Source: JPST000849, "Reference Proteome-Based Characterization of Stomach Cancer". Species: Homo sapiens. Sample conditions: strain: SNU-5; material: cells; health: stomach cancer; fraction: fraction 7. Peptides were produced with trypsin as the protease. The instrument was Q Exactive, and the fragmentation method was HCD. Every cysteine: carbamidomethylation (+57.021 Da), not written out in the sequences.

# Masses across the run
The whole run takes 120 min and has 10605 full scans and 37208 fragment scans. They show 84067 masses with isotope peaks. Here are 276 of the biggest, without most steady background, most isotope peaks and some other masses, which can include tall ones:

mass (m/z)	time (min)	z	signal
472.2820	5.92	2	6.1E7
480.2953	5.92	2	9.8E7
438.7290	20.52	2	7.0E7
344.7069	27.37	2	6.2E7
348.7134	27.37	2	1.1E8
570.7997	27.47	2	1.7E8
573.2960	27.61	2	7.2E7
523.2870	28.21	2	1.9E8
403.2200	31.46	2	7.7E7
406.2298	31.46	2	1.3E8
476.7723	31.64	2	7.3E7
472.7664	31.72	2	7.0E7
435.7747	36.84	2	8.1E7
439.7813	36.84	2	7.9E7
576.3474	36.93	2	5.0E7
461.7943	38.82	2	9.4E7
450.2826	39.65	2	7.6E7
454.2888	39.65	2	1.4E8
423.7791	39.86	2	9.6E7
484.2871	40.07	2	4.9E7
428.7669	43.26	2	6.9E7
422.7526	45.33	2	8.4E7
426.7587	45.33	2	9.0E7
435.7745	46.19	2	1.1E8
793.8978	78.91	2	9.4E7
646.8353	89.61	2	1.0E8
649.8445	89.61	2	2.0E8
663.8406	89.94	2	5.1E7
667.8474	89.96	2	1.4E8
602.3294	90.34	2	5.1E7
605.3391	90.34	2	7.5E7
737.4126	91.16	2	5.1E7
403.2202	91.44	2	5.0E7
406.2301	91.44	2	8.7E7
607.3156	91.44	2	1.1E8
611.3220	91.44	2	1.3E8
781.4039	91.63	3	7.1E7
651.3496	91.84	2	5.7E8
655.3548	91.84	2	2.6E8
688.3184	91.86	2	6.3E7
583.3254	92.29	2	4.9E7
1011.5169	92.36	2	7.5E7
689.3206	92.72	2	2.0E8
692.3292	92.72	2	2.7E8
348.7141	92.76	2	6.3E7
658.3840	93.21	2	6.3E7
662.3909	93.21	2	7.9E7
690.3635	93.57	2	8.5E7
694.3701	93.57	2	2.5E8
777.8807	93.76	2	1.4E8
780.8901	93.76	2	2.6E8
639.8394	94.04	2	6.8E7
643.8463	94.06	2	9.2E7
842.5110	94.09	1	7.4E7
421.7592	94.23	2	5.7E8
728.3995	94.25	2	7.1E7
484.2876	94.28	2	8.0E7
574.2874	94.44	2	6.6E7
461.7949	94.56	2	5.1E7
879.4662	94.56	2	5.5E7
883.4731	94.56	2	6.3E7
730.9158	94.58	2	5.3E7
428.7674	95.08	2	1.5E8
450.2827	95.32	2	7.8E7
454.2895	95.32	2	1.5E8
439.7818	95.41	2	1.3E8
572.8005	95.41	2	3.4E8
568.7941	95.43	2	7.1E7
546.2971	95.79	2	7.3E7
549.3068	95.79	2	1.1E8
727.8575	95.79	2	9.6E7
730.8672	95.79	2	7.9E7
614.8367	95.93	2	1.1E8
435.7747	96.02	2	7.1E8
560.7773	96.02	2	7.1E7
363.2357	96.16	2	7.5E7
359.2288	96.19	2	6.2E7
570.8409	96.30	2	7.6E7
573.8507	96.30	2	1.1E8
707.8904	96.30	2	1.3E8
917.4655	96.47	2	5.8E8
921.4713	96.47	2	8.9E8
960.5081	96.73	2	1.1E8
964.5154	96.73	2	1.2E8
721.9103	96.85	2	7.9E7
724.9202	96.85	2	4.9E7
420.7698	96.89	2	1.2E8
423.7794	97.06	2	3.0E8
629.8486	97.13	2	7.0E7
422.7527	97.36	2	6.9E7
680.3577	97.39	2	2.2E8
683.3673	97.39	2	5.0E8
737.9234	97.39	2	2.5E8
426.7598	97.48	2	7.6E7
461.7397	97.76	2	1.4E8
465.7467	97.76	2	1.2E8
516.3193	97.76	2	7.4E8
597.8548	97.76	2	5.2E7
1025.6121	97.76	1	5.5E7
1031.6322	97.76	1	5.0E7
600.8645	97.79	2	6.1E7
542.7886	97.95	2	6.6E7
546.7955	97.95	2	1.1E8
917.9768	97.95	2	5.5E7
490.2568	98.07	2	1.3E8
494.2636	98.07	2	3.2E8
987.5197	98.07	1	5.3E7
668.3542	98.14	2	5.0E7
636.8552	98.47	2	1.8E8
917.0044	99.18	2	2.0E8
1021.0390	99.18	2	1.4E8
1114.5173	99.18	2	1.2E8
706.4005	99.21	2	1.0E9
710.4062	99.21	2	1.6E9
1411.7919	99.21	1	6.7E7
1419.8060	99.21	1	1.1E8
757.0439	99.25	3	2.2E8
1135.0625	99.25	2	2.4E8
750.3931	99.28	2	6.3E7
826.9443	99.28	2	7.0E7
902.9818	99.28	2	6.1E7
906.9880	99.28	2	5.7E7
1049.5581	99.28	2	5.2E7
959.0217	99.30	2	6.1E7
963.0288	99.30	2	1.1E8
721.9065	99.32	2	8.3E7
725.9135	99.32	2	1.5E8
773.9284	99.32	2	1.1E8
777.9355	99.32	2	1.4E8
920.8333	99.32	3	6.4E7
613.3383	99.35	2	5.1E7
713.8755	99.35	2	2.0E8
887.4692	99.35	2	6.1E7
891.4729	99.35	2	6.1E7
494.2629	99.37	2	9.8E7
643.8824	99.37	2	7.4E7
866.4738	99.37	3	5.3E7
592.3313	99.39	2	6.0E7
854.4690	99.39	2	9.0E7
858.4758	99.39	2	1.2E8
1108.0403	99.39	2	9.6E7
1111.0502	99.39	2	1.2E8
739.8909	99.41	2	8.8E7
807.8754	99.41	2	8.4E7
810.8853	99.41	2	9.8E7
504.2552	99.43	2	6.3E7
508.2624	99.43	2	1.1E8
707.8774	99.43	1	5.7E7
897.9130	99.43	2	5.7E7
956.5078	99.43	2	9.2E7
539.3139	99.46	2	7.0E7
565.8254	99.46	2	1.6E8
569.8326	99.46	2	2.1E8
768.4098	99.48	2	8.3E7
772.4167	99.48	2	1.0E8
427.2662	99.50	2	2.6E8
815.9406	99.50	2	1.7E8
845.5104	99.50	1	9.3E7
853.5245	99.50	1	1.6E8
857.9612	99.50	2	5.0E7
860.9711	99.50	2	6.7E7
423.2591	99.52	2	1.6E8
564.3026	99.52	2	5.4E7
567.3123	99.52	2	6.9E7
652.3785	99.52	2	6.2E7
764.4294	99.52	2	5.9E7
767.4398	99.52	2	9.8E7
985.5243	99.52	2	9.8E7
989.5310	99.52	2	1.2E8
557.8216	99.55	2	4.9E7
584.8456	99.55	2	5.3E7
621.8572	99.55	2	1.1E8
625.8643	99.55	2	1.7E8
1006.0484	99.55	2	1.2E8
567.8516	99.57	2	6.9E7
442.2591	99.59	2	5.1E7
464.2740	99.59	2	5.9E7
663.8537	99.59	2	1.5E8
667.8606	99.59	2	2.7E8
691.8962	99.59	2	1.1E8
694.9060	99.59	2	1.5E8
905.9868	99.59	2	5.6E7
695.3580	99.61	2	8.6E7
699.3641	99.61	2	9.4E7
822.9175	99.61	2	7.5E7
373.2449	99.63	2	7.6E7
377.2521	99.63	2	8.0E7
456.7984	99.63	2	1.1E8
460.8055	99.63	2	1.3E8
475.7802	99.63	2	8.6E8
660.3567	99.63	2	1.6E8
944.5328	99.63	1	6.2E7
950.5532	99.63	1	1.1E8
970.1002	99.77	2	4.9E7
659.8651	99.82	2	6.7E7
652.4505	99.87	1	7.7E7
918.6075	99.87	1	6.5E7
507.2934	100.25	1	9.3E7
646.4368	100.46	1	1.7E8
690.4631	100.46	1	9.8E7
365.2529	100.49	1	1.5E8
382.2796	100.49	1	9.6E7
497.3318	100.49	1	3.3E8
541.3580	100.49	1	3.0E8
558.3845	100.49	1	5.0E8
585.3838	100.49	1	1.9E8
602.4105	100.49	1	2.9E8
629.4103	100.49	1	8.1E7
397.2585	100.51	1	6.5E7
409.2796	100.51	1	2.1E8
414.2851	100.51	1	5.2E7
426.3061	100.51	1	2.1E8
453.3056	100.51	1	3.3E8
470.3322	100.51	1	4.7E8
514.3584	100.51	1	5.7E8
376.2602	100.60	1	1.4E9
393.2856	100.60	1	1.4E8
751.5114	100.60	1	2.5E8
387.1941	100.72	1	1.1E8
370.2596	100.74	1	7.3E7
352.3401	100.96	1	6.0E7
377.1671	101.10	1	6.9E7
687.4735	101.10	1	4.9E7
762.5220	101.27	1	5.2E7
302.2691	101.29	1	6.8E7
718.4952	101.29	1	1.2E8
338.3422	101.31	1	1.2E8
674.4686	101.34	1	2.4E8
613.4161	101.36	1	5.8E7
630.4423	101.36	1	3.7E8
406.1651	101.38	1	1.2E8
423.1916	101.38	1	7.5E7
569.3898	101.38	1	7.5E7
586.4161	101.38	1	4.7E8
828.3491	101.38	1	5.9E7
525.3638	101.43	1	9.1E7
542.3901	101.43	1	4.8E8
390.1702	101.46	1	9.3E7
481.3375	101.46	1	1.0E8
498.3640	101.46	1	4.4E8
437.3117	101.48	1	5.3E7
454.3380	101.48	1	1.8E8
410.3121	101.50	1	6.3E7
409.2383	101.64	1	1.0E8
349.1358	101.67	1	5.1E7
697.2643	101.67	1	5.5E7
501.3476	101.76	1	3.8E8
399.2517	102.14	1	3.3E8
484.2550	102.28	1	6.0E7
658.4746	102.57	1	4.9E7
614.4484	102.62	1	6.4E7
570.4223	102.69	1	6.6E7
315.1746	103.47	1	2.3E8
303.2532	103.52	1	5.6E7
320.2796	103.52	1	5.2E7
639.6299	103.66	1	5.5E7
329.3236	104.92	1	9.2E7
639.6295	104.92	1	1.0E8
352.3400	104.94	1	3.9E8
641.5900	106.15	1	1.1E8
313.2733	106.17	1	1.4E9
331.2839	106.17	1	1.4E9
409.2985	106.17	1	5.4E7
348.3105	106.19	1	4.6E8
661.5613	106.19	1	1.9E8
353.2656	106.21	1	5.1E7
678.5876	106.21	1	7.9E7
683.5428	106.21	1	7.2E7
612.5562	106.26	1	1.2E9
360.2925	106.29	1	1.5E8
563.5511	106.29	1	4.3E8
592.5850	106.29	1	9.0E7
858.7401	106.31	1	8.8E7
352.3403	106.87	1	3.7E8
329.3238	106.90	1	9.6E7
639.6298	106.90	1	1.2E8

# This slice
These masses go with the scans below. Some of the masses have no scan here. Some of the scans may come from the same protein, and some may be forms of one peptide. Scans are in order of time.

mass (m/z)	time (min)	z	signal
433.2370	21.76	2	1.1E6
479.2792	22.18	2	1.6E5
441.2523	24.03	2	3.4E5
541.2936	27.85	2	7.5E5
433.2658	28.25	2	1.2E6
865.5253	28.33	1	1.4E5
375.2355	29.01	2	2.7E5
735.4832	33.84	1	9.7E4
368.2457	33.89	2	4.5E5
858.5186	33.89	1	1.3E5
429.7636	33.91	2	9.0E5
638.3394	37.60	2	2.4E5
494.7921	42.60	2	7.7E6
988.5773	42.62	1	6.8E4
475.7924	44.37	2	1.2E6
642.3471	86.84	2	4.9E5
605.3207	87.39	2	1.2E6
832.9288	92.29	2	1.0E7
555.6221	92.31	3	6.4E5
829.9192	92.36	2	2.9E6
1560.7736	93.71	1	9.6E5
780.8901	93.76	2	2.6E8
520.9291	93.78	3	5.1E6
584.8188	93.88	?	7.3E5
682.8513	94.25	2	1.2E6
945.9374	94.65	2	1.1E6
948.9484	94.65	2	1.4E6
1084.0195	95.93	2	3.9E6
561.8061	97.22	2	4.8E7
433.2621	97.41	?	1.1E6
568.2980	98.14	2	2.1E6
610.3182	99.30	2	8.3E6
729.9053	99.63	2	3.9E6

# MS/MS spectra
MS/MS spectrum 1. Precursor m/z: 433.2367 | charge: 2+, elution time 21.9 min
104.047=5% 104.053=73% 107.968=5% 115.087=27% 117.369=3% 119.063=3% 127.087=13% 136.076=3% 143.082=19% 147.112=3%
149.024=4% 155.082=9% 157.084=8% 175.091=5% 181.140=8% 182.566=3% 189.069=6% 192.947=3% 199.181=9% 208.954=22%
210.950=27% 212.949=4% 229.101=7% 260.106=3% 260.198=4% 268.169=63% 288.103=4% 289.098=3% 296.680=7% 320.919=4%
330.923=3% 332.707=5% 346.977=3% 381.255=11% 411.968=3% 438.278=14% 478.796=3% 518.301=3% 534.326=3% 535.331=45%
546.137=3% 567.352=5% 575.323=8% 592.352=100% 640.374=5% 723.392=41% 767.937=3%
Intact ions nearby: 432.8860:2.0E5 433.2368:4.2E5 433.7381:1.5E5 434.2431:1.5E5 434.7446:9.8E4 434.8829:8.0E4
What each peak is:
181.14 → y1
268.17 → y2
381.26 → y3
438.28 → y4
535.33 → y5
592.35 → y6
296.68 → y6²⁺
723.39 → y7
143.08 → b2
518.30 → y5-NH3
575.32 → y6-NH3
115.09 → a2
127.09 → GP-CO internal
155.08 → GP internal
189.07 → MG internal
260.11 → AMG internal
104.05 → imm(M)
Possible sequences:
* AAMGPGISR[+6.0201] [very strong, 99%]
From: Phosphopentomutase (PGM2, Q96G03)

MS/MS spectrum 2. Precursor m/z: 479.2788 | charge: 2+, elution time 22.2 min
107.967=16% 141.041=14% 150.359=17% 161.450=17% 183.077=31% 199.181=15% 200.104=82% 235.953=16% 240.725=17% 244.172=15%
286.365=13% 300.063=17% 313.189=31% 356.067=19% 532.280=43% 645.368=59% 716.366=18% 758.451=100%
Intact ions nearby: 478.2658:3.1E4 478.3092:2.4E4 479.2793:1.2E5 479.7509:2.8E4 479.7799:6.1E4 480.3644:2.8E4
What each peak is:
532.28 → y4
645.37 → y5
758.45 → y6
200.10 → b2
313.19 → b3
183.08 → b2-NH3
Possible sequences:
* AQLLQQTR [moderate, 75%]
From: Conserved oligomeric Golgi complex subunit 8 (COG8, Q96MW5), if the peptide is right

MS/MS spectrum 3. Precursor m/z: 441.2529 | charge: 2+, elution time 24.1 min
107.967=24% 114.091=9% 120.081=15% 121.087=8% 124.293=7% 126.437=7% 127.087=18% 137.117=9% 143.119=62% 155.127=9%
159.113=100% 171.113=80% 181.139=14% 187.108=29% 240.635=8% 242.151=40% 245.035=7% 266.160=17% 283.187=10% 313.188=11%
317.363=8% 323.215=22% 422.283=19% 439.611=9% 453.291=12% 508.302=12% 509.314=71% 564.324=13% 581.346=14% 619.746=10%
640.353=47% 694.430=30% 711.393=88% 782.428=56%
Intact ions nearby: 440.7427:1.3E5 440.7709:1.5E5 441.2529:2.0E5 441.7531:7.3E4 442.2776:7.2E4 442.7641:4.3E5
What each peak is:
181.14 → y1
323.22 → y3
422.28 → y4
509.31 → y5
640.35 → y6
711.39 → y7
782.43 → y8
171.11 → b2
242.15 → b3
143.12 → a2
159.11 → SV-CO internal
187.11 → SV internal
Possible sequences:
* VAAMSVAAR[+6.0201] [very strong, 99%]
From: Pre-mRNA-splicing factor ATP-dependent RNA helicase DHX16 (DHX16, O60231)

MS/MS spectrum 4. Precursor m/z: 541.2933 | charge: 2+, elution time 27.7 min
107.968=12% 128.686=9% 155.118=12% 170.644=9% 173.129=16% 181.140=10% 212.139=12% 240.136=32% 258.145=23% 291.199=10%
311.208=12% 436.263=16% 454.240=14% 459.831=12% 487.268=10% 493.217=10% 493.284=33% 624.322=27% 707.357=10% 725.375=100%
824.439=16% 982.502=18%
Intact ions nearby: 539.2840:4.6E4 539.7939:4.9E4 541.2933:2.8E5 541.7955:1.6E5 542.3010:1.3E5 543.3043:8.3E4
What each peak is:
181.14 → y1
436.26 → y4
493.28 → y5
624.32 → y6
725.38 → y7
824.44 → y8
982.50 → y10
258.15 → b3
707.36 → y7-H2O
454.24 → y9-H2O²⁺
240.14 → b3-H2O
Possible sequences:
* VGTVTMGPSAR[+6.0201] [very strong, 99%]
From: Mediator of RNA polymerase II transcription subunit 20 (MED20, Q9H944)

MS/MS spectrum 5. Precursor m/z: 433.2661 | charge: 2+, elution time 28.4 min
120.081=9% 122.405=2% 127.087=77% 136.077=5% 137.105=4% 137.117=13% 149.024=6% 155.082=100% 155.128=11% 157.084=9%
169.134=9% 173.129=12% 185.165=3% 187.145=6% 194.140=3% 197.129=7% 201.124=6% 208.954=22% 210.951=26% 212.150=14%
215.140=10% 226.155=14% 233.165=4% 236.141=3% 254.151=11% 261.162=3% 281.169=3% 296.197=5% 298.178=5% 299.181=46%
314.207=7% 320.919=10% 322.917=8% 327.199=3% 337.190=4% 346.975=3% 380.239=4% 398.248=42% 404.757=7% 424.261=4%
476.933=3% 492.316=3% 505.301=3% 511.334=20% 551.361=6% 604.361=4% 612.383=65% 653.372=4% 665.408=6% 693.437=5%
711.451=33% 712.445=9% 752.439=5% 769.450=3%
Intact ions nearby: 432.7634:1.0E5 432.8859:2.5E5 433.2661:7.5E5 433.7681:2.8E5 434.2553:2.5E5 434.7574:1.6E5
What each peak is:
155.13 → y1
212.15 → y2
299.18 → y3
398.25 → y4
511.33 → y5
612.38 → y6
711.45 → y7
404.76 → y8²⁺
155.08 → b2
254.15 → b3
137.12 → y1-H2O
194.14 → y2-H2O
281.17 → y3-H2O
380.24 → y4-H2O
693.44 → y7-H2O
236.14 → b3-H2O
337.19 → b4-H2O
127.09 → a2
226.16 → a3
424.26 → precursor-H2O²⁺
169.13 → PV-CO internal
173.13 → VT-CO internal
187.15 → TI-CO internal
197.13 → PV internal
201.12 → VT internal
215.14 → TI internal
296.20 → VTI-H2O internal
298.18 → PVT internal
314.21 → VTI internal
Possible sequences:
* GPVTIVSGK[+8.0142] [very strong, 99%]
From: Ribosome biogenesis protein BMS1 homolog (BMS1, Q14692)

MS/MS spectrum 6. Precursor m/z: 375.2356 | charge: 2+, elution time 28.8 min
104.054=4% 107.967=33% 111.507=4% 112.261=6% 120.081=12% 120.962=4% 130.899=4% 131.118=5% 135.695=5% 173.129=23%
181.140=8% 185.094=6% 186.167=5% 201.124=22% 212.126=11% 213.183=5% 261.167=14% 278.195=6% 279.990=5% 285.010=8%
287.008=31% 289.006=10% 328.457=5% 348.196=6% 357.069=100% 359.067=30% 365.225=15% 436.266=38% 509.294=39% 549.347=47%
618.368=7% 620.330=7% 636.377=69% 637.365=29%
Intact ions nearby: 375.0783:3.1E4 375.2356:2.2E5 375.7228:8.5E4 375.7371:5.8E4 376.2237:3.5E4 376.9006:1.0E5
What each peak is:
181.14 → y1
278.20 → y2
365.23 → y3
436.27 → y4
549.35 → y5
636.38 → y6
201.12 → b2
261.17 → y2-NH3
348.20 → y3-NH3
618.37 → y6-H2O
173.13 → a2
185.09 → SP internal
Possible sequences:
* ISLASPR[+6.0201] [strong, 95%]
From: Lipopolysaccharide-responsive and beige-like anchor protein (LRBA, P50851) (or a close relative)

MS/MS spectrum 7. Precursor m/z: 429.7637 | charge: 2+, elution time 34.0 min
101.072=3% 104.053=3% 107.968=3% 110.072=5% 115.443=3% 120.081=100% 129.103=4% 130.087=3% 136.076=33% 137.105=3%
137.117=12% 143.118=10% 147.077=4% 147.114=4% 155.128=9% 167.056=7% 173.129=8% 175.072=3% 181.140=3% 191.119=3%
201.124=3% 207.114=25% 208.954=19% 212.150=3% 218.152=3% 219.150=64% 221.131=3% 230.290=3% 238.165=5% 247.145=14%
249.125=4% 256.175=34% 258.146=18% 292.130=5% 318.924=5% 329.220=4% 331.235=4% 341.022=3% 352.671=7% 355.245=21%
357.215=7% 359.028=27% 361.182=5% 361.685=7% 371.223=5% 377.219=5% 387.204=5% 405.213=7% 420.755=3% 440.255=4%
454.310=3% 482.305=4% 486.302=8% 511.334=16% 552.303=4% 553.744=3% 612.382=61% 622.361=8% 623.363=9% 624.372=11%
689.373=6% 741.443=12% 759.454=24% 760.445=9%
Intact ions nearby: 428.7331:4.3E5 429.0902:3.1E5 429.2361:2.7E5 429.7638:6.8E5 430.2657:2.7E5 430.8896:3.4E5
What each peak is:
155.13 → y1
256.18 → y2
355.25 → y3
454.31 → y4
511.33 → y5
612.38 → y6
759.45 → y7
247.15 → b2
405.21 → b4
137.12 → y1-H2O
238.17 → y2-H2O
741.44 → y7-H2O
371.22 → y7-H2O²⁺
387.20 → b4-H2O
219.15 → a2
377.22 → a4
420.76 → precursor-H2O²⁺
173.13 → VT-CO internal
201.12 → VT internal
221.13 → FT-CO internal
249.13 → FT internal
258.15 → TGV internal
357.22 → TGVV internal
120.08 → imm(F)
Possible sequences:
* VFTGVVTK[+8.0142] [very strong, 99%]
From: Cell division cycle and apoptosis regulator protein 1 (CCAR1, Q8IX12)

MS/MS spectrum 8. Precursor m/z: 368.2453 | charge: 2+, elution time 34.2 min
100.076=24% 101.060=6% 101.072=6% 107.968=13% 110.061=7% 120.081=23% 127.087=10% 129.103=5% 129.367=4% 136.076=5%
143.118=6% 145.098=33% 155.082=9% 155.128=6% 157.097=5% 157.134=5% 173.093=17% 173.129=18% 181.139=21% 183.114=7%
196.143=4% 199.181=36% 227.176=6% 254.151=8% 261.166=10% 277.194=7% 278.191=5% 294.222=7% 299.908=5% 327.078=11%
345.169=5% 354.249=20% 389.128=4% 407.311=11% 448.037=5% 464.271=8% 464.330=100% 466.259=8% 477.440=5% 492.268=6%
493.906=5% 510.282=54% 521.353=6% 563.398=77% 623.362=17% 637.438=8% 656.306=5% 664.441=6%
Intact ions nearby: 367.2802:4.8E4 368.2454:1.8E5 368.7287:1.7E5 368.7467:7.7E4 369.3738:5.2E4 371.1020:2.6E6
What each peak is:
181.14 → y1
294.22 → y2
407.31 → y3
464.33 → y4
563.40 → y5
664.44 → y6
173.09 → b2
277.19 → y2-NH3
155.08 → b2-H2O
254.15 → b3-H2O
145.10 → a2
129.10 → VG-CO internal
157.10 → VG internal
199.18 → LI-CO internal
227.18 → LI internal
Possible sequences:
* ATVGLIR[+6.0201] [very strong, 99%]
From: Catenin beta-1 (CTNNB1, P35222)

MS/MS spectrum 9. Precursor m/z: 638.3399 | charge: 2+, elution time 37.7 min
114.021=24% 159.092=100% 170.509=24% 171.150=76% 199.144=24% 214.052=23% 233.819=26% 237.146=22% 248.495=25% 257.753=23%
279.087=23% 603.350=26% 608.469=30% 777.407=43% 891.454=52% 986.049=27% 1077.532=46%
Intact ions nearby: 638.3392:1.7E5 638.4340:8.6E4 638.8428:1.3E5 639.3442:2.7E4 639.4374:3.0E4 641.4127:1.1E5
What each peak is:
603.35 → y5
777.41 → y7
891.45 → y8
1077.53 → y9
199.14 → b2
171.15 → a2
159.09 → imm(W)
Possible sequences:
* VVWNSSTVQQK [strong, 90%]
From: Isoform 3 of MYND-type zinc finger-containing chromatin reader ZMYND8 (ZMYND8, Q9ULU4-3) (or a close relative)

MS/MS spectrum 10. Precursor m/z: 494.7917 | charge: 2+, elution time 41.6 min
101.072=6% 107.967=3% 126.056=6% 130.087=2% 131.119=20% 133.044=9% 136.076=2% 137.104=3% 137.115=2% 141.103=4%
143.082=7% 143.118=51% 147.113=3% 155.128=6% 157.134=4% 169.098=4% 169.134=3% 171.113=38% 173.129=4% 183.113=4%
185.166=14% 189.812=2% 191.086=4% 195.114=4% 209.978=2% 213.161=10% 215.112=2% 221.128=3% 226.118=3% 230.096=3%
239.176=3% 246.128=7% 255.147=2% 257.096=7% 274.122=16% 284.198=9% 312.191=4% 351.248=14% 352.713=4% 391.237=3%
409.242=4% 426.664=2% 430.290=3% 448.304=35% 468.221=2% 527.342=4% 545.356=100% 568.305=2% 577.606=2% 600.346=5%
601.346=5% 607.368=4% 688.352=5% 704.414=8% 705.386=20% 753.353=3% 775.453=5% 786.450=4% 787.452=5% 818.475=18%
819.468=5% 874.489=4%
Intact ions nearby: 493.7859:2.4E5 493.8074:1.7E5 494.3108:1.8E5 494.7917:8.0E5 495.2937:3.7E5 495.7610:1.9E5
What each peak is:
155.13 → y1
351.25 → y3
448.30 → y4
545.36 → y5
705.39 → y6
818.48 → y7
171.11 → b2
284.20 → b3
137.12 → y1-H2O
430.29 → y4-H2O
143.12 → a2
185.17 → VL-CO internal
195.11 → PP internal
213.16 → VL internal
246.13 → LC-CO internal
274.12 → LC internal
391.24 → PPPV internal
133.04 → imm(C(cam))
Possible sequences:
* AVLCPPPVK[+8.0142] [very strong, 99%]
From: Ras-related C3 botulinum toxin substrate 1 (RAC1, P63000) (or a close relative)

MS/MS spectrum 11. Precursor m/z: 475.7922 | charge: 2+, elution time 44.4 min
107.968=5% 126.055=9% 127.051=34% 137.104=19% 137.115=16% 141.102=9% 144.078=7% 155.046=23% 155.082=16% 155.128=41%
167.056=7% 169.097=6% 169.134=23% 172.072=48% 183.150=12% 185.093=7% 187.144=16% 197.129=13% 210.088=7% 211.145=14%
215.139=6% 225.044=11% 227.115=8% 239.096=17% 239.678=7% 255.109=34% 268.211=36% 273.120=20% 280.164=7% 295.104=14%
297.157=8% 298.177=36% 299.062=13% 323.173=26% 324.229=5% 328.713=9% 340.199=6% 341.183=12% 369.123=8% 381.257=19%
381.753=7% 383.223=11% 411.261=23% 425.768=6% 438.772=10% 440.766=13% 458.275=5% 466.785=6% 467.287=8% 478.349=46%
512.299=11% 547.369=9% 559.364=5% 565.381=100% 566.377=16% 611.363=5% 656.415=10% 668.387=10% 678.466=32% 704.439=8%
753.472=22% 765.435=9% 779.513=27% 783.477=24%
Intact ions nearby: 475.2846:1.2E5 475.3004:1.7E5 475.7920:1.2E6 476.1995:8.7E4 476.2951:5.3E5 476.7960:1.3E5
What each peak is:
155.13 → y1
268.21 → y2
478.35 → y4
239.68 → y4²⁺
565.38 → y5
678.47 → y6
779.51 → y7
172.07 → b2
273.12 → b3
137.12 → y1-H2O
547.37 → y5-H2O
381.26 → y7-H2O²⁺
438.77 → y8-NH3²⁺
155.05 → b2-NH3
255.11 → b3-H2O
144.08 → a2
466.79 → precursor-H2O²⁺
183.15 → PI-CO internal
185.09 → SP internal
187.14 → TI-CO internal
197.13 → TI-H2O internal
211.15 → PI internal
215.14 → TI internal
280.16 → ISP-H2O internal
298.18 → ISP internal
324.23 → PII internal
411.26 → ISPI internal
Possible sequences:
* GNTISPIIK[+8.0142] [very strong, 99%]
From: Amidophosphoribosyltransferase (PPAT, Q06203)

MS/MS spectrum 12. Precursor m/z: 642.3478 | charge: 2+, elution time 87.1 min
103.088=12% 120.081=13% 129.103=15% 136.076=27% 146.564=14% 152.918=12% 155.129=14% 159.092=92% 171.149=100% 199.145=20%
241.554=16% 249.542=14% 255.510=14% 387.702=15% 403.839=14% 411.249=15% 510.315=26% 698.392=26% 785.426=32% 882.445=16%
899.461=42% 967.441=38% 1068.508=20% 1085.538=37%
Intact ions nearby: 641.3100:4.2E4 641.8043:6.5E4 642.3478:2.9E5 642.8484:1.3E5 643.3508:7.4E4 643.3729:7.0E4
Against scan 9, the neutral mass is about 8.02 Da heavier. Shared peaks include that scan's b2. Shifted by that mass: that scan's y7 to 785.43, y8 to 899.46, y9 to 1085.54.
What each peak is:
155.13 → y1
411.25 → y3
510.32 → y4
698.39 → y6
785.43 → y7
899.46 → y8
1085.54 → y9
199.15 → b2
882.45 → y8-NH3
1068.51 → y9-NH3
171.15 → a2
159.09 → imm(W)
Possible sequences:
* VVWNSSTVQQK[+8.0142] [very strong, 99%]
From: Isoform 3 of MYND-type zinc finger-containing chromatin reader ZMYND8 (ZMYND8, Q9ULU4-3) (or a close relative)

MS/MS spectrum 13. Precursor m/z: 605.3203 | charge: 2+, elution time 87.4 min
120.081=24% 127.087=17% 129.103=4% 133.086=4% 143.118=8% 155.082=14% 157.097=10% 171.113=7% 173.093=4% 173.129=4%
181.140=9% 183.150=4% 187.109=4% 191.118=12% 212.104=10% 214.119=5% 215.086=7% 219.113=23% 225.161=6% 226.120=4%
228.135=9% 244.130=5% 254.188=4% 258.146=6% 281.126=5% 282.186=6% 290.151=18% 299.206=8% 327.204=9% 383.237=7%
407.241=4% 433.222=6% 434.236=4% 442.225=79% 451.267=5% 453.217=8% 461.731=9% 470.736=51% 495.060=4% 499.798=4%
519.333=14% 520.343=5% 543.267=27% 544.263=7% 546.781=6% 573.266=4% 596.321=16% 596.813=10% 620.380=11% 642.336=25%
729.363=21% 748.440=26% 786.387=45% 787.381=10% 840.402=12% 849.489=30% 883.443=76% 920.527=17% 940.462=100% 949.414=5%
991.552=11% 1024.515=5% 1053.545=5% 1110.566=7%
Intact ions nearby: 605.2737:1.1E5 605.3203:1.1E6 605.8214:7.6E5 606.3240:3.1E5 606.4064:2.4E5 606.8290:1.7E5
What each peak is:
181.14 → y1
282.19 → y2
383.24 → y3
543.27 → y4
642.34 → y5
729.36 → y6
786.39 → y7
883.44 → y8
442.23 → y8²⁺
940.46 → y9
470.74 → y9²⁺
1053.55 → y10
1110.57 → y11
157.10 → b2
327.20 → b4
433.22 → y8-H2O²⁺
461.73 → y9-H2O²⁺
546.78 → y11-H2O²⁺
129.10 → a2
596.32 → precursor-H2O²⁺
596.81 → precursor-NH3²⁺
127.09 → GP-CO internal
143.12 → GI-CO internal
155.08 → GP internal
171.11 → GI internal
187.11 → SV internal
212.10 → GPG internal
226.12 → GSV-H2O internal
228.14 → GIG internal
244.13 → GSV internal
Possible sequences:
* VGIGPGSVCTTR[+6.0201] [very strong, 99%]
From: GMP reductase 2 (GMPR2, Q9P2T1)

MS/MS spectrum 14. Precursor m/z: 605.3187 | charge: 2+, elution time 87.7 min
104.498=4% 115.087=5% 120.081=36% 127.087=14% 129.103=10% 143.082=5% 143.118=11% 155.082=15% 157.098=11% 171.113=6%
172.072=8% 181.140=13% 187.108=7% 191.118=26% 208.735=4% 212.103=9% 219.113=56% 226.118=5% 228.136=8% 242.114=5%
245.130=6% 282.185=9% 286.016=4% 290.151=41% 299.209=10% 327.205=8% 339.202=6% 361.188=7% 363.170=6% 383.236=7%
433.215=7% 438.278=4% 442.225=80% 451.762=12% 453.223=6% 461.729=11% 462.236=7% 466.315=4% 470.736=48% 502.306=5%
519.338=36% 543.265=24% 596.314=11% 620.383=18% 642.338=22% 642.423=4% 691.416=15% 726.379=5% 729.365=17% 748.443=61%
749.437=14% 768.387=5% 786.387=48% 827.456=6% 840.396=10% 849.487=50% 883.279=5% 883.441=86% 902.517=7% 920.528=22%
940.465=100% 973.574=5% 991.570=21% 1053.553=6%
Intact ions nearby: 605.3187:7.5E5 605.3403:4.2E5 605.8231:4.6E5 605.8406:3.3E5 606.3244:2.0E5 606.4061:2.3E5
The same precursor as scan 13 and at about the same time. Shared peaks include that scan's y5, y6, y7, y8, y8²⁺, y9, y9²⁺ and y10.
What each peak is:
181.14 → y1
282.19 → y2
383.24 → y3
543.27 → y4
642.34 → y5
729.37 → y6
786.39 → y7
883.44 → y8
442.23 → y8²⁺
940.47 → y9
470.74 → y9²⁺
1053.55 → y10
157.10 → b2
327.21 → b4
768.39 → y7-H2O
433.22 → y8-H2O²⁺
461.73 → y9-H2O²⁺
129.10 → a2
299.21 → a4
596.31 → precursor-H2O²⁺
127.09 → GP-CO internal
143.12 → GI-CO internal
155.08 → GP internal
171.11 → GI internal
187.11 → SV internal
212.10 → GPG internal
228.14 → GIG internal
242.11 → PGS internal
Possible sequences:
* VGIGPGSVCTTR[+6.0201] [strong, 90%]
From: GMP reductase 2 (GMPR2, Q9P2T1)

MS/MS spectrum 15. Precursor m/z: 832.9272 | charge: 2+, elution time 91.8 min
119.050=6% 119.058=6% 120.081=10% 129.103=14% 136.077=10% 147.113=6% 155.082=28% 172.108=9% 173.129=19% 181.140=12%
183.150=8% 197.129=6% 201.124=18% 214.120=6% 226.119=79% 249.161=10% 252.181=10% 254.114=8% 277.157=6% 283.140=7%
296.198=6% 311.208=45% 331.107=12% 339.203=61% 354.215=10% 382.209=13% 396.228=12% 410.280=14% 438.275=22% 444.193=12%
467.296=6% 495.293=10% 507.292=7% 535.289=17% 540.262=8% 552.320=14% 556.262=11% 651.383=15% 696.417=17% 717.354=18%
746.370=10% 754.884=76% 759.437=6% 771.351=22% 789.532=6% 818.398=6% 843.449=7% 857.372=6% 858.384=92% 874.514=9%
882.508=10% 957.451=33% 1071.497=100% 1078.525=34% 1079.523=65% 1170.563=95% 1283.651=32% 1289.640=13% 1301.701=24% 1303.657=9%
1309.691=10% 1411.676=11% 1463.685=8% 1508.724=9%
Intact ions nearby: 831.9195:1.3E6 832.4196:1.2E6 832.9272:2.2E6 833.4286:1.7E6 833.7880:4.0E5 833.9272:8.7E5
What each peak is:
181.14 → y1
396.23 → y3
556.26 → y4
771.35 → y6
858.38 → y7
957.45 → y8
1071.50 → y9
1170.56 → y10
1283.65 → y11
754.88 → y14²⁺
382.21 → b5
495.29 → b6
746.37 → y14-NH3²⁺
129.10 → a2
354.22 → a5
467.30 → a6
155.08 → PG internal
197.13 → VP internal
214.12 → VN internal
226.12 → PGA internal
339.20 → PGAI internal
438.28 → PGAIV internal
Possible sequences:
* GVPGAIVNVSSQCSQR[+6.0201] [very strong, 99%]
From: L-xylulose reductase (DCXR, Q7Z4W1)

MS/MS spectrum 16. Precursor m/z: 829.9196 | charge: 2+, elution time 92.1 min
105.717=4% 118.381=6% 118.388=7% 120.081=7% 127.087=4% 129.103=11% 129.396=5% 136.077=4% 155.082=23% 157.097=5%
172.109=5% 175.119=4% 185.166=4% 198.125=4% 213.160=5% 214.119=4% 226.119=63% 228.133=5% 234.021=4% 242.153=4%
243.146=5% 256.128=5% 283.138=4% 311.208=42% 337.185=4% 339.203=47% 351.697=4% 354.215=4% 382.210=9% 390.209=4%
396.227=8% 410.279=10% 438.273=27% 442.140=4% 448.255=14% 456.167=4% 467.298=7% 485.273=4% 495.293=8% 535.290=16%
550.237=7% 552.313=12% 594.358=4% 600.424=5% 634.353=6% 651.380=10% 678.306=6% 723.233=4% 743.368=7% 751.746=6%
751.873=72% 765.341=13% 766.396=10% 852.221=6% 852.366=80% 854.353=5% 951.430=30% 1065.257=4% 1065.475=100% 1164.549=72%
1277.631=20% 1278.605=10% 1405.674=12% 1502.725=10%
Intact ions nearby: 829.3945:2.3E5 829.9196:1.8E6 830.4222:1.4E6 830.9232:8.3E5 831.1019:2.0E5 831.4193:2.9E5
Relative to scan 15, the neutral mass is about 6.02 Da lighter. The peaks in common include that scan's b5 and b6. Moved by the same mass: scan 15's y1 to 175.12, y3 to 390.21, y4 to 550.24, y6 to 765.34, y7 to 852.37.
What each peak is:
175.12 → y1
390.21 → y3
550.24 → y4
678.31 → y5
765.34 → y6
852.37 → y7
951.43 → y8
1065.48 → y9
1164.55 → y10
1277.63 → y11
1405.67 → y13
1502.73 → y14
751.87 → y14²⁺
157.10 → b2
382.21 → b5
495.29 → b6
594.36 → b7
743.37 → y14-NH3²⁺
129.10 → a2
354.22 → a5
467.30 → a6
127.09 → PG-CO internal
155.08 → PG internal
185.17 → IV-CO internal
213.16 → IV internal
214.12 → VN internal
226.12 → PGA internal
339.20 → PGAI internal
438.27 → PGAIV internal
552.31 → PGAIVN internal
Possible sequences:
* GVPGAIVNVSSQCSQR [very strong, 99%]
From: L-xylulose reductase (DCXR, Q7Z4W1)

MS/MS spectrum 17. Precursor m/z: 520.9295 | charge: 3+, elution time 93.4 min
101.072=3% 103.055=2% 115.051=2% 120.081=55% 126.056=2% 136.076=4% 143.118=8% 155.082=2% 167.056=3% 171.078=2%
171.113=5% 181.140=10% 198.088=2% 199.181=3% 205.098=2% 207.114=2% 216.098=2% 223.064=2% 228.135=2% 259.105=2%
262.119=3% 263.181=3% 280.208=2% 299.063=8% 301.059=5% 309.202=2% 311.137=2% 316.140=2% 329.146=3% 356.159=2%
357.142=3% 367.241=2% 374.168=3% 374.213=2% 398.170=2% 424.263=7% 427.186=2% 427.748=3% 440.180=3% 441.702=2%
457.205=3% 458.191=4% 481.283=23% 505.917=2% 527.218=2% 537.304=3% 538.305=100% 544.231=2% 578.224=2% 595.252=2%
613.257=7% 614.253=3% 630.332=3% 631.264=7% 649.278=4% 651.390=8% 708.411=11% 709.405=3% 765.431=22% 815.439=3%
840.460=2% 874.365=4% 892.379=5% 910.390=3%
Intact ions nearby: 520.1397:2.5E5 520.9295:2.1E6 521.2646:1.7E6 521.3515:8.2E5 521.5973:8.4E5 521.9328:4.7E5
What each peak is:
181.14 → y1
280.21 → y2
367.24 → y3
424.26 → y4
481.28 → y5
538.31 → y6
651.39 → y7
708.41 → y8
765.43 → y9
216.10 → b2
374.17 → b4
649.28 → b7
910.39 → b10
263.18 → y2-NH3
374.21 → y9-H2O²⁺
198.09 → b2-H2O
356.16 → b4-H2O
357.14 → b4-NH3
457.21 → b5-H2O
458.19 → b5-NH3
631.26 → b7-H2O
892.38 → b10-H2O
101.07 → a1
115.05 → GG internal
143.12 → GL-CO internal
171.11 → GL internal
205.10 → FG internal
228.14 → GGL internal
259.11 → GGGS internal
262.12 → FGG internal
120.08 → imm(F)
Possible sequences:
* QSSATSSFGGLGGGSVR[+6.0201] [very strong, 99%]
From: Keratin, type I cytoskeletal 19 (KRT19, P08727) (or a close relative)

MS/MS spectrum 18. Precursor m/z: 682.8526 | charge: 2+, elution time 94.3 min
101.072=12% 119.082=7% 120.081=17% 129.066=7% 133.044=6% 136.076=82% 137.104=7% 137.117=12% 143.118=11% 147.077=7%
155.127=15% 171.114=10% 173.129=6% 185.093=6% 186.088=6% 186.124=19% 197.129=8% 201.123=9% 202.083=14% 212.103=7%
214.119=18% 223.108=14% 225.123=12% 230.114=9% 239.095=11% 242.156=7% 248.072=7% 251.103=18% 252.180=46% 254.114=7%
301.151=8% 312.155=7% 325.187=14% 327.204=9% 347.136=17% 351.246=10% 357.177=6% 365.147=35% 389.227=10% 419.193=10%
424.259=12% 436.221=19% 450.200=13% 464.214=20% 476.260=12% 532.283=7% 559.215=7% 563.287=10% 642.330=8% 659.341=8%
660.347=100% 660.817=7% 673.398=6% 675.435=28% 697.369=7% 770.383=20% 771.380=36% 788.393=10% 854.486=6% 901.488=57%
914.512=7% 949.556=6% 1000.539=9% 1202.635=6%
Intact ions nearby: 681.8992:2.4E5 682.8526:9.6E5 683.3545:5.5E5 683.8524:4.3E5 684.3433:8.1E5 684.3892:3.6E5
What each peak is:
155.13 → y1
242.16 → y2
389.23 → y3
476.26 → y4
563.29 → y5
660.35 → y6
788.39 → y7
901.49 → y8
251.10 → b2
365.15 → b3
464.21 → b4
137.12 → y1-H2O
642.33 → y6-H2O
770.38 → y7-H2O
771.38 → y7-NH3
347.14 → b3-H2O
223.11 → a2
436.22 → a4
185.09 → PS internal
186.12 → NV-CO internal
202.08 → SN internal
214.12 → NV internal
301.15 → SNV internal
327.20 → NVI internal
419.19 → PSSF internal
101.07 → imm(Q)
120.08 → imm(F)
136.08 → imm(Y)
Possible sequences:
* YSNVIQPSSFSK[+8.0142] [very strong, 99%]
From: Nucleoporin NUP42 (NUP42, O15504)

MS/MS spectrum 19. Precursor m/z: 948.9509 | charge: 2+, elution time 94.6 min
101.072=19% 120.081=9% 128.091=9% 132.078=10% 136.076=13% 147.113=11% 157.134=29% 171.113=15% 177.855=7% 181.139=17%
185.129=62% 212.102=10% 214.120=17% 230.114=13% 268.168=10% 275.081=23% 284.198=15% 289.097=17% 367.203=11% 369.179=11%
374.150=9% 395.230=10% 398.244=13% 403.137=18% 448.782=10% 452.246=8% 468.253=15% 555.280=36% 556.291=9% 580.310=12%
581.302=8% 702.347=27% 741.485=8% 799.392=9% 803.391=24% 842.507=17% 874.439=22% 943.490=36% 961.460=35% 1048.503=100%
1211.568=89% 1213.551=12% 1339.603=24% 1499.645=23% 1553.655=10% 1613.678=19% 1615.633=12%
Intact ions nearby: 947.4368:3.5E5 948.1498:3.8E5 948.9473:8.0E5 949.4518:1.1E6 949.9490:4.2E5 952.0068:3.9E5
What each peak is:
181.14 → y1
367.20 → y3
468.25 → y4
555.28 → y5
702.35 → y6
803.39 → y7
874.44 → y8
961.46 → y9
1048.50 → y10
1211.57 → y11
1339.60 → y12
1499.65 → y13
1613.68 → y14
185.13 → b2
284.20 → b3
398.24 → b4
157.13 → a2
214.12 → VN internal
275.08 → NC internal
289.10 → CQ internal
374.15 → VNC internal
403.14 → NCQ internal
101.07 → imm(Q)
120.08 → imm(F)
136.08 → imm(Y)
Possible sequences:
* ALVNCQYSSATFSTGER[+6.0201] [very strong, 99%]
From: Exosome complex component RRP41 (EXOSC4, Q9NPD3)

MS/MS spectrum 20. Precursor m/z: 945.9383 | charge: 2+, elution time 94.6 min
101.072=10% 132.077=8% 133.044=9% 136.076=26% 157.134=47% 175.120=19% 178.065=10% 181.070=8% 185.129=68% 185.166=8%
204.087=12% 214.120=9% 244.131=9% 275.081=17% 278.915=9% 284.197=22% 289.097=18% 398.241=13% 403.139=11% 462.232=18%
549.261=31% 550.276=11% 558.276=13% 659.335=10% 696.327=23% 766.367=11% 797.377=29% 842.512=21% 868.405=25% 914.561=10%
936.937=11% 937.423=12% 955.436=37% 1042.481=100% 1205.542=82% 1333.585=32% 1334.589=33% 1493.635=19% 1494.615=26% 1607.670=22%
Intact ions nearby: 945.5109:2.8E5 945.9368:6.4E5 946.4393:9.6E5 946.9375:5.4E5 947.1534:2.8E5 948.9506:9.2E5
Against scan 19, the neutral mass is about 6.03 Da lighter. Shared peaks include scan 19's b2, b3 and b4. Moved by the same mass: that scan's y1 to 175.12, y4 to 462.23, y5 to 549.26, y6 to 696.33, y7 to 797.38.
What each peak is:
175.12 → y1
462.23 → y4
549.26 → y5
696.33 → y6
797.38 → y7
868.41 → y8
955.44 → y9
1042.48 → y10
1205.54 → y11
1333.59 → y12
1493.64 → y13
1607.67 → y14
185.13 → b2
284.20 → b3
398.24 → b4
558.28 → b5
157.13 → a2
936.94 → precursor-H2O²⁺
937.42 → precursor-NH3²⁺
214.12 → VN internal
275.08 → NC internal
289.10 → CQ internal
403.14 → NCQ internal
101.07 → imm(Q)
133.04 → imm(C(cam))
136.08 → imm(Y)
1334.59 → y12 M+1
Possible sequences:
* ALVNCQYSSATFSTGER [very strong, 99%]
From: Exosome complex component RRP41 (EXOSC4, Q9NPD3)

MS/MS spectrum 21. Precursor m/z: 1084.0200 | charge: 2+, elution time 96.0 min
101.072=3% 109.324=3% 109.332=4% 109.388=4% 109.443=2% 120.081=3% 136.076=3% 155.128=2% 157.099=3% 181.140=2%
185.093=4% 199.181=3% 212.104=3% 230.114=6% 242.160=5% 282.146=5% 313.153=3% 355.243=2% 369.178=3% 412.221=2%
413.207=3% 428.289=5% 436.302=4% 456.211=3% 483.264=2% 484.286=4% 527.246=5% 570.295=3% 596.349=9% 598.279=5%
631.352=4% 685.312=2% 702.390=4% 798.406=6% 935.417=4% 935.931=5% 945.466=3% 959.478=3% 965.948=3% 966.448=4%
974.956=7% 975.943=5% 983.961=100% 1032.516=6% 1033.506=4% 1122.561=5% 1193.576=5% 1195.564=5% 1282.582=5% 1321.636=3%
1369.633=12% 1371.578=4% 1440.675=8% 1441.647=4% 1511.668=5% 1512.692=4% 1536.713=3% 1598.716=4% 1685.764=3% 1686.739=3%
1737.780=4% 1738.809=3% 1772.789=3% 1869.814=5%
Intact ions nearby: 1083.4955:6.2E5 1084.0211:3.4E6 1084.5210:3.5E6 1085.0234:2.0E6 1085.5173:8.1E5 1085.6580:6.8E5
What each peak is:
181.14 → y1
483.26 → y4
596.35 → y5
945.47 → y8
1032.52 → y9
1195.56 → y10
598.28 → y10²⁺
1282.58 → y11
685.31 → y12²⁺
1440.68 → y13
1598.72 → y15
1685.76 → y16
1772.79 → y17
935.42 → y18²⁺
983.96 → y19²⁺
798.41 → b9
1369.63 → b14
974.96 → y19-H2O²⁺
185.09 → SP internal
212.10 → SAA-H2O internal
230.11 → SAA internal
282.15 → SPP internal
369.18 → SPPS internal
456.21 → PPSSS internal
527.25 → PPSSSA internal
120.08 → imm(F)
136.08 → imm(Y)
Possible sequences:
* LSPPSSSAASSYSFSDLNSTR[+6.0201] [very strong, 99%]
From: Emerin (EMD, P50402)

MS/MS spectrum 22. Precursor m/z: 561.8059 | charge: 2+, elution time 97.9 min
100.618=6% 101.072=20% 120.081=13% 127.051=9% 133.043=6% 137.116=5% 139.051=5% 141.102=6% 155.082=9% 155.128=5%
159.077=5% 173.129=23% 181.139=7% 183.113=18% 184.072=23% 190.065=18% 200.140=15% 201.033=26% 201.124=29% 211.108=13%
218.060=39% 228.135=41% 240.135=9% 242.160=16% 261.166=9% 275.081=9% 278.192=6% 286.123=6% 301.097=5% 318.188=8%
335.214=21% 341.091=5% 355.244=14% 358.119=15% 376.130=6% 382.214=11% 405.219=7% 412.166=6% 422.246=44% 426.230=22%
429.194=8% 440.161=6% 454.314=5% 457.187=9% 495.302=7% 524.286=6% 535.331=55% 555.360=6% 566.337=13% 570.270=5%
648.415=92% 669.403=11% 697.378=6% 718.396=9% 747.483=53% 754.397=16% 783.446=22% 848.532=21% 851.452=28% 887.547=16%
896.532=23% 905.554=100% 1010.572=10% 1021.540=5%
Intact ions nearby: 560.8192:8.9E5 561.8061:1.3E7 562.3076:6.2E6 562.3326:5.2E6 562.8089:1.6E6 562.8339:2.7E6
What each peak is:
181.14 → y1
278.19 → y2
335.21 → y3
422.25 → y4
535.33 → y5
648.42 → y6
747.48 → y7
848.53 → y8
905.55 → y9
218.06 → b2
275.08 → b3
376.13 → b4
261.17 → y2-NH3
318.19 → y3-NH3
405.22 → y4-NH3
887.55 → y9-H2O
524.29 → y10-H2O²⁺
358.12 → b4-H2O
457.19 → b5-H2O
570.27 → b6-H2O
190.07 → a2
155.08 → GP internal
159.08 → GT internal
173.13 → TV-CO internal
183.11 → TV-H2O internal
201.12 → TV internal
133.04 → imm(C(cam))
Possible sequences:
* GCGTVLLSGPR[+6.0201] [very strong, 99%]
From: Large ribosomal subunit protein eL18 (RPL18, Q07020)

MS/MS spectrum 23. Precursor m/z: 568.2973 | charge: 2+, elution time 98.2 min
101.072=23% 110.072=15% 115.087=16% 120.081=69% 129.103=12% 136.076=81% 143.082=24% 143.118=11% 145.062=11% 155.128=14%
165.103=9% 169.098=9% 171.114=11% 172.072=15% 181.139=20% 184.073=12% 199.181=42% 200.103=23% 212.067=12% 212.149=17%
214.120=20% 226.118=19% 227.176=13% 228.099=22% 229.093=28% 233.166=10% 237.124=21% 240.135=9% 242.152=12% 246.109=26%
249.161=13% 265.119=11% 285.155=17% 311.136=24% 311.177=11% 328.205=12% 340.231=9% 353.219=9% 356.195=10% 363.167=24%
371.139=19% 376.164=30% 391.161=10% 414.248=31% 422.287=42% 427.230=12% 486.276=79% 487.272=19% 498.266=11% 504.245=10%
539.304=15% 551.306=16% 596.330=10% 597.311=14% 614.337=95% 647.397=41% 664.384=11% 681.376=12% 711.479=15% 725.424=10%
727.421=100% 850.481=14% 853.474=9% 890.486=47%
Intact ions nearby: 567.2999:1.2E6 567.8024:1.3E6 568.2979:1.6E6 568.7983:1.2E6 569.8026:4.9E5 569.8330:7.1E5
What each peak is:
181.14 → y1
328.21 → y2
486.28 → y4
614.34 → y5
727.42 → y6
890.49 → y7
145.06 → b2
246.11 → b3
596.33 → y5-H2O
597.31 → y5-NH3
228.10 → b3-H2O
391.16 → b4-H2O
504.25 → b5-H2O
237.12 → TY-CO internal
242.15 → LQ internal
265.12 → TY internal
101.07 → imm(Q)
120.08 → imm(F)
136.08 → imm(Y)
Possible sequences:
* SGTYLQGTFR[+6.0201] [very strong, 99%]
From: Exosome complex exonuclease RRP44 (DIS3, Q9Y2L1)

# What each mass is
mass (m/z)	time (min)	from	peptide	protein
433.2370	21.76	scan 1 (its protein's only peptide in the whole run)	AAMGPGISR[+6.0201]	PGM2 (rests on one peptide)
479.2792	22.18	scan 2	AQLLQQTR (uncertain)	COG8, if the peptide is right
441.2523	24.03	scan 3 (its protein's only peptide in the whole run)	VAAMSVAAR[+6.0201]	DHX16 (rests on one peptide)
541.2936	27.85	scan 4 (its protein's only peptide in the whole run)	VGTVTMGPSAR[+6.0201]	MED20 (rests on one peptide)
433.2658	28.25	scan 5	GPVTIVSGK[+8.0142]	BMS1
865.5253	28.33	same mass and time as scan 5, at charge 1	GPVTIVSGK[+8.0142]	BMS1
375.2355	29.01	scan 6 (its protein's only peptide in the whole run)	ISLASPR[+6.0201]	LRBA (or a close relative) (rests on one peptide)
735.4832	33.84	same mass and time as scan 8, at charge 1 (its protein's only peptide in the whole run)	ATVGLIR[+6.0201]	CTNNB1 (rests on one peptide)
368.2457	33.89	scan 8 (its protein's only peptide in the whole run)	ATVGLIR[+6.0201]	CTNNB1 (rests on one peptide)
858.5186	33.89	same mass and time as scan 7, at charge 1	VFTGVVTK[+8.0142]	CCAR1
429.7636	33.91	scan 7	VFTGVVTK[+8.0142]	CCAR1
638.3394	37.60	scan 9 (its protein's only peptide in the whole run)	VVWNSSTVQQK	ZMYND8 (or a close relative) (rests on one peptide)
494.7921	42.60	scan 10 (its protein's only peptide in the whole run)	AVLCPPPVK[+8.0142]	RAC1 (or a close relative) (rests on one peptide)
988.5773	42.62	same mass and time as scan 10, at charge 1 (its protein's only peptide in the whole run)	AVLCPPPVK[+8.0142]	RAC1 (or a close relative) (rests on one peptide)
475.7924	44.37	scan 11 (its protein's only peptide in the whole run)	GNTISPIIK[+8.0142]	PPAT (rests on one peptide)
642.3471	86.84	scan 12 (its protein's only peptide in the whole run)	VVWNSSTVQQK[+8.0142]	ZMYND8 (or a close relative) (rests on one peptide)
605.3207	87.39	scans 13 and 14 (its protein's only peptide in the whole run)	VGIGPGSVCTTR[+6.0201]	GMPR2 (rests on one peptide)
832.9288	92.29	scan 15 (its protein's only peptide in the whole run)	GVPGAIVNVSSQCSQR[+6.0201]	DCXR (rests on one peptide)
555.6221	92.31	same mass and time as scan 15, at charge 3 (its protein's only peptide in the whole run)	GVPGAIVNVSSQCSQR[+6.0201]	DCXR (rests on one peptide)
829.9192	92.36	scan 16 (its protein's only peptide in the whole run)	GVPGAIVNVSSQCSQR	DCXR (rests on one peptide)
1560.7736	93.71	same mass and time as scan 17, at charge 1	QSSATSSFGGLGGGSVR[+6.0201]	KRT19 (or a close relative)
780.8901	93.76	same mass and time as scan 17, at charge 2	QSSATSSFGGLGGGSVR[+6.0201]	KRT19 (or a close relative)
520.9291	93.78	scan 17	QSSATSSFGGLGGGSVR[+6.0201]	KRT19 (or a close relative)
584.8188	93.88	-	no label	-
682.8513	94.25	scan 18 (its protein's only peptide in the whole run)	YSNVIQPSSFSK[+8.0142]	NUP42 (rests on one peptide)
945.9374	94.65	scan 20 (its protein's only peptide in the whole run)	ALVNCQYSSATFSTGER	EXOSC4 (rests on one peptide)
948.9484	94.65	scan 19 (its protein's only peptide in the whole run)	ALVNCQYSSATFSTGER[+6.0201]	EXOSC4 (rests on one peptide)
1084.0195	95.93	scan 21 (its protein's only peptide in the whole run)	LSPPSSSAASSYSFSDLNSTR[+6.0201]	EMD (rests on one peptide)
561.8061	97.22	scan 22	GCGTVLLSGPR[+6.0201]	RPL18
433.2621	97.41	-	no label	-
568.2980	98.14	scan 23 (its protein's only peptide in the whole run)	SGTYLQGTFR[+6.0201]	DIS3 (rests on one peptide)
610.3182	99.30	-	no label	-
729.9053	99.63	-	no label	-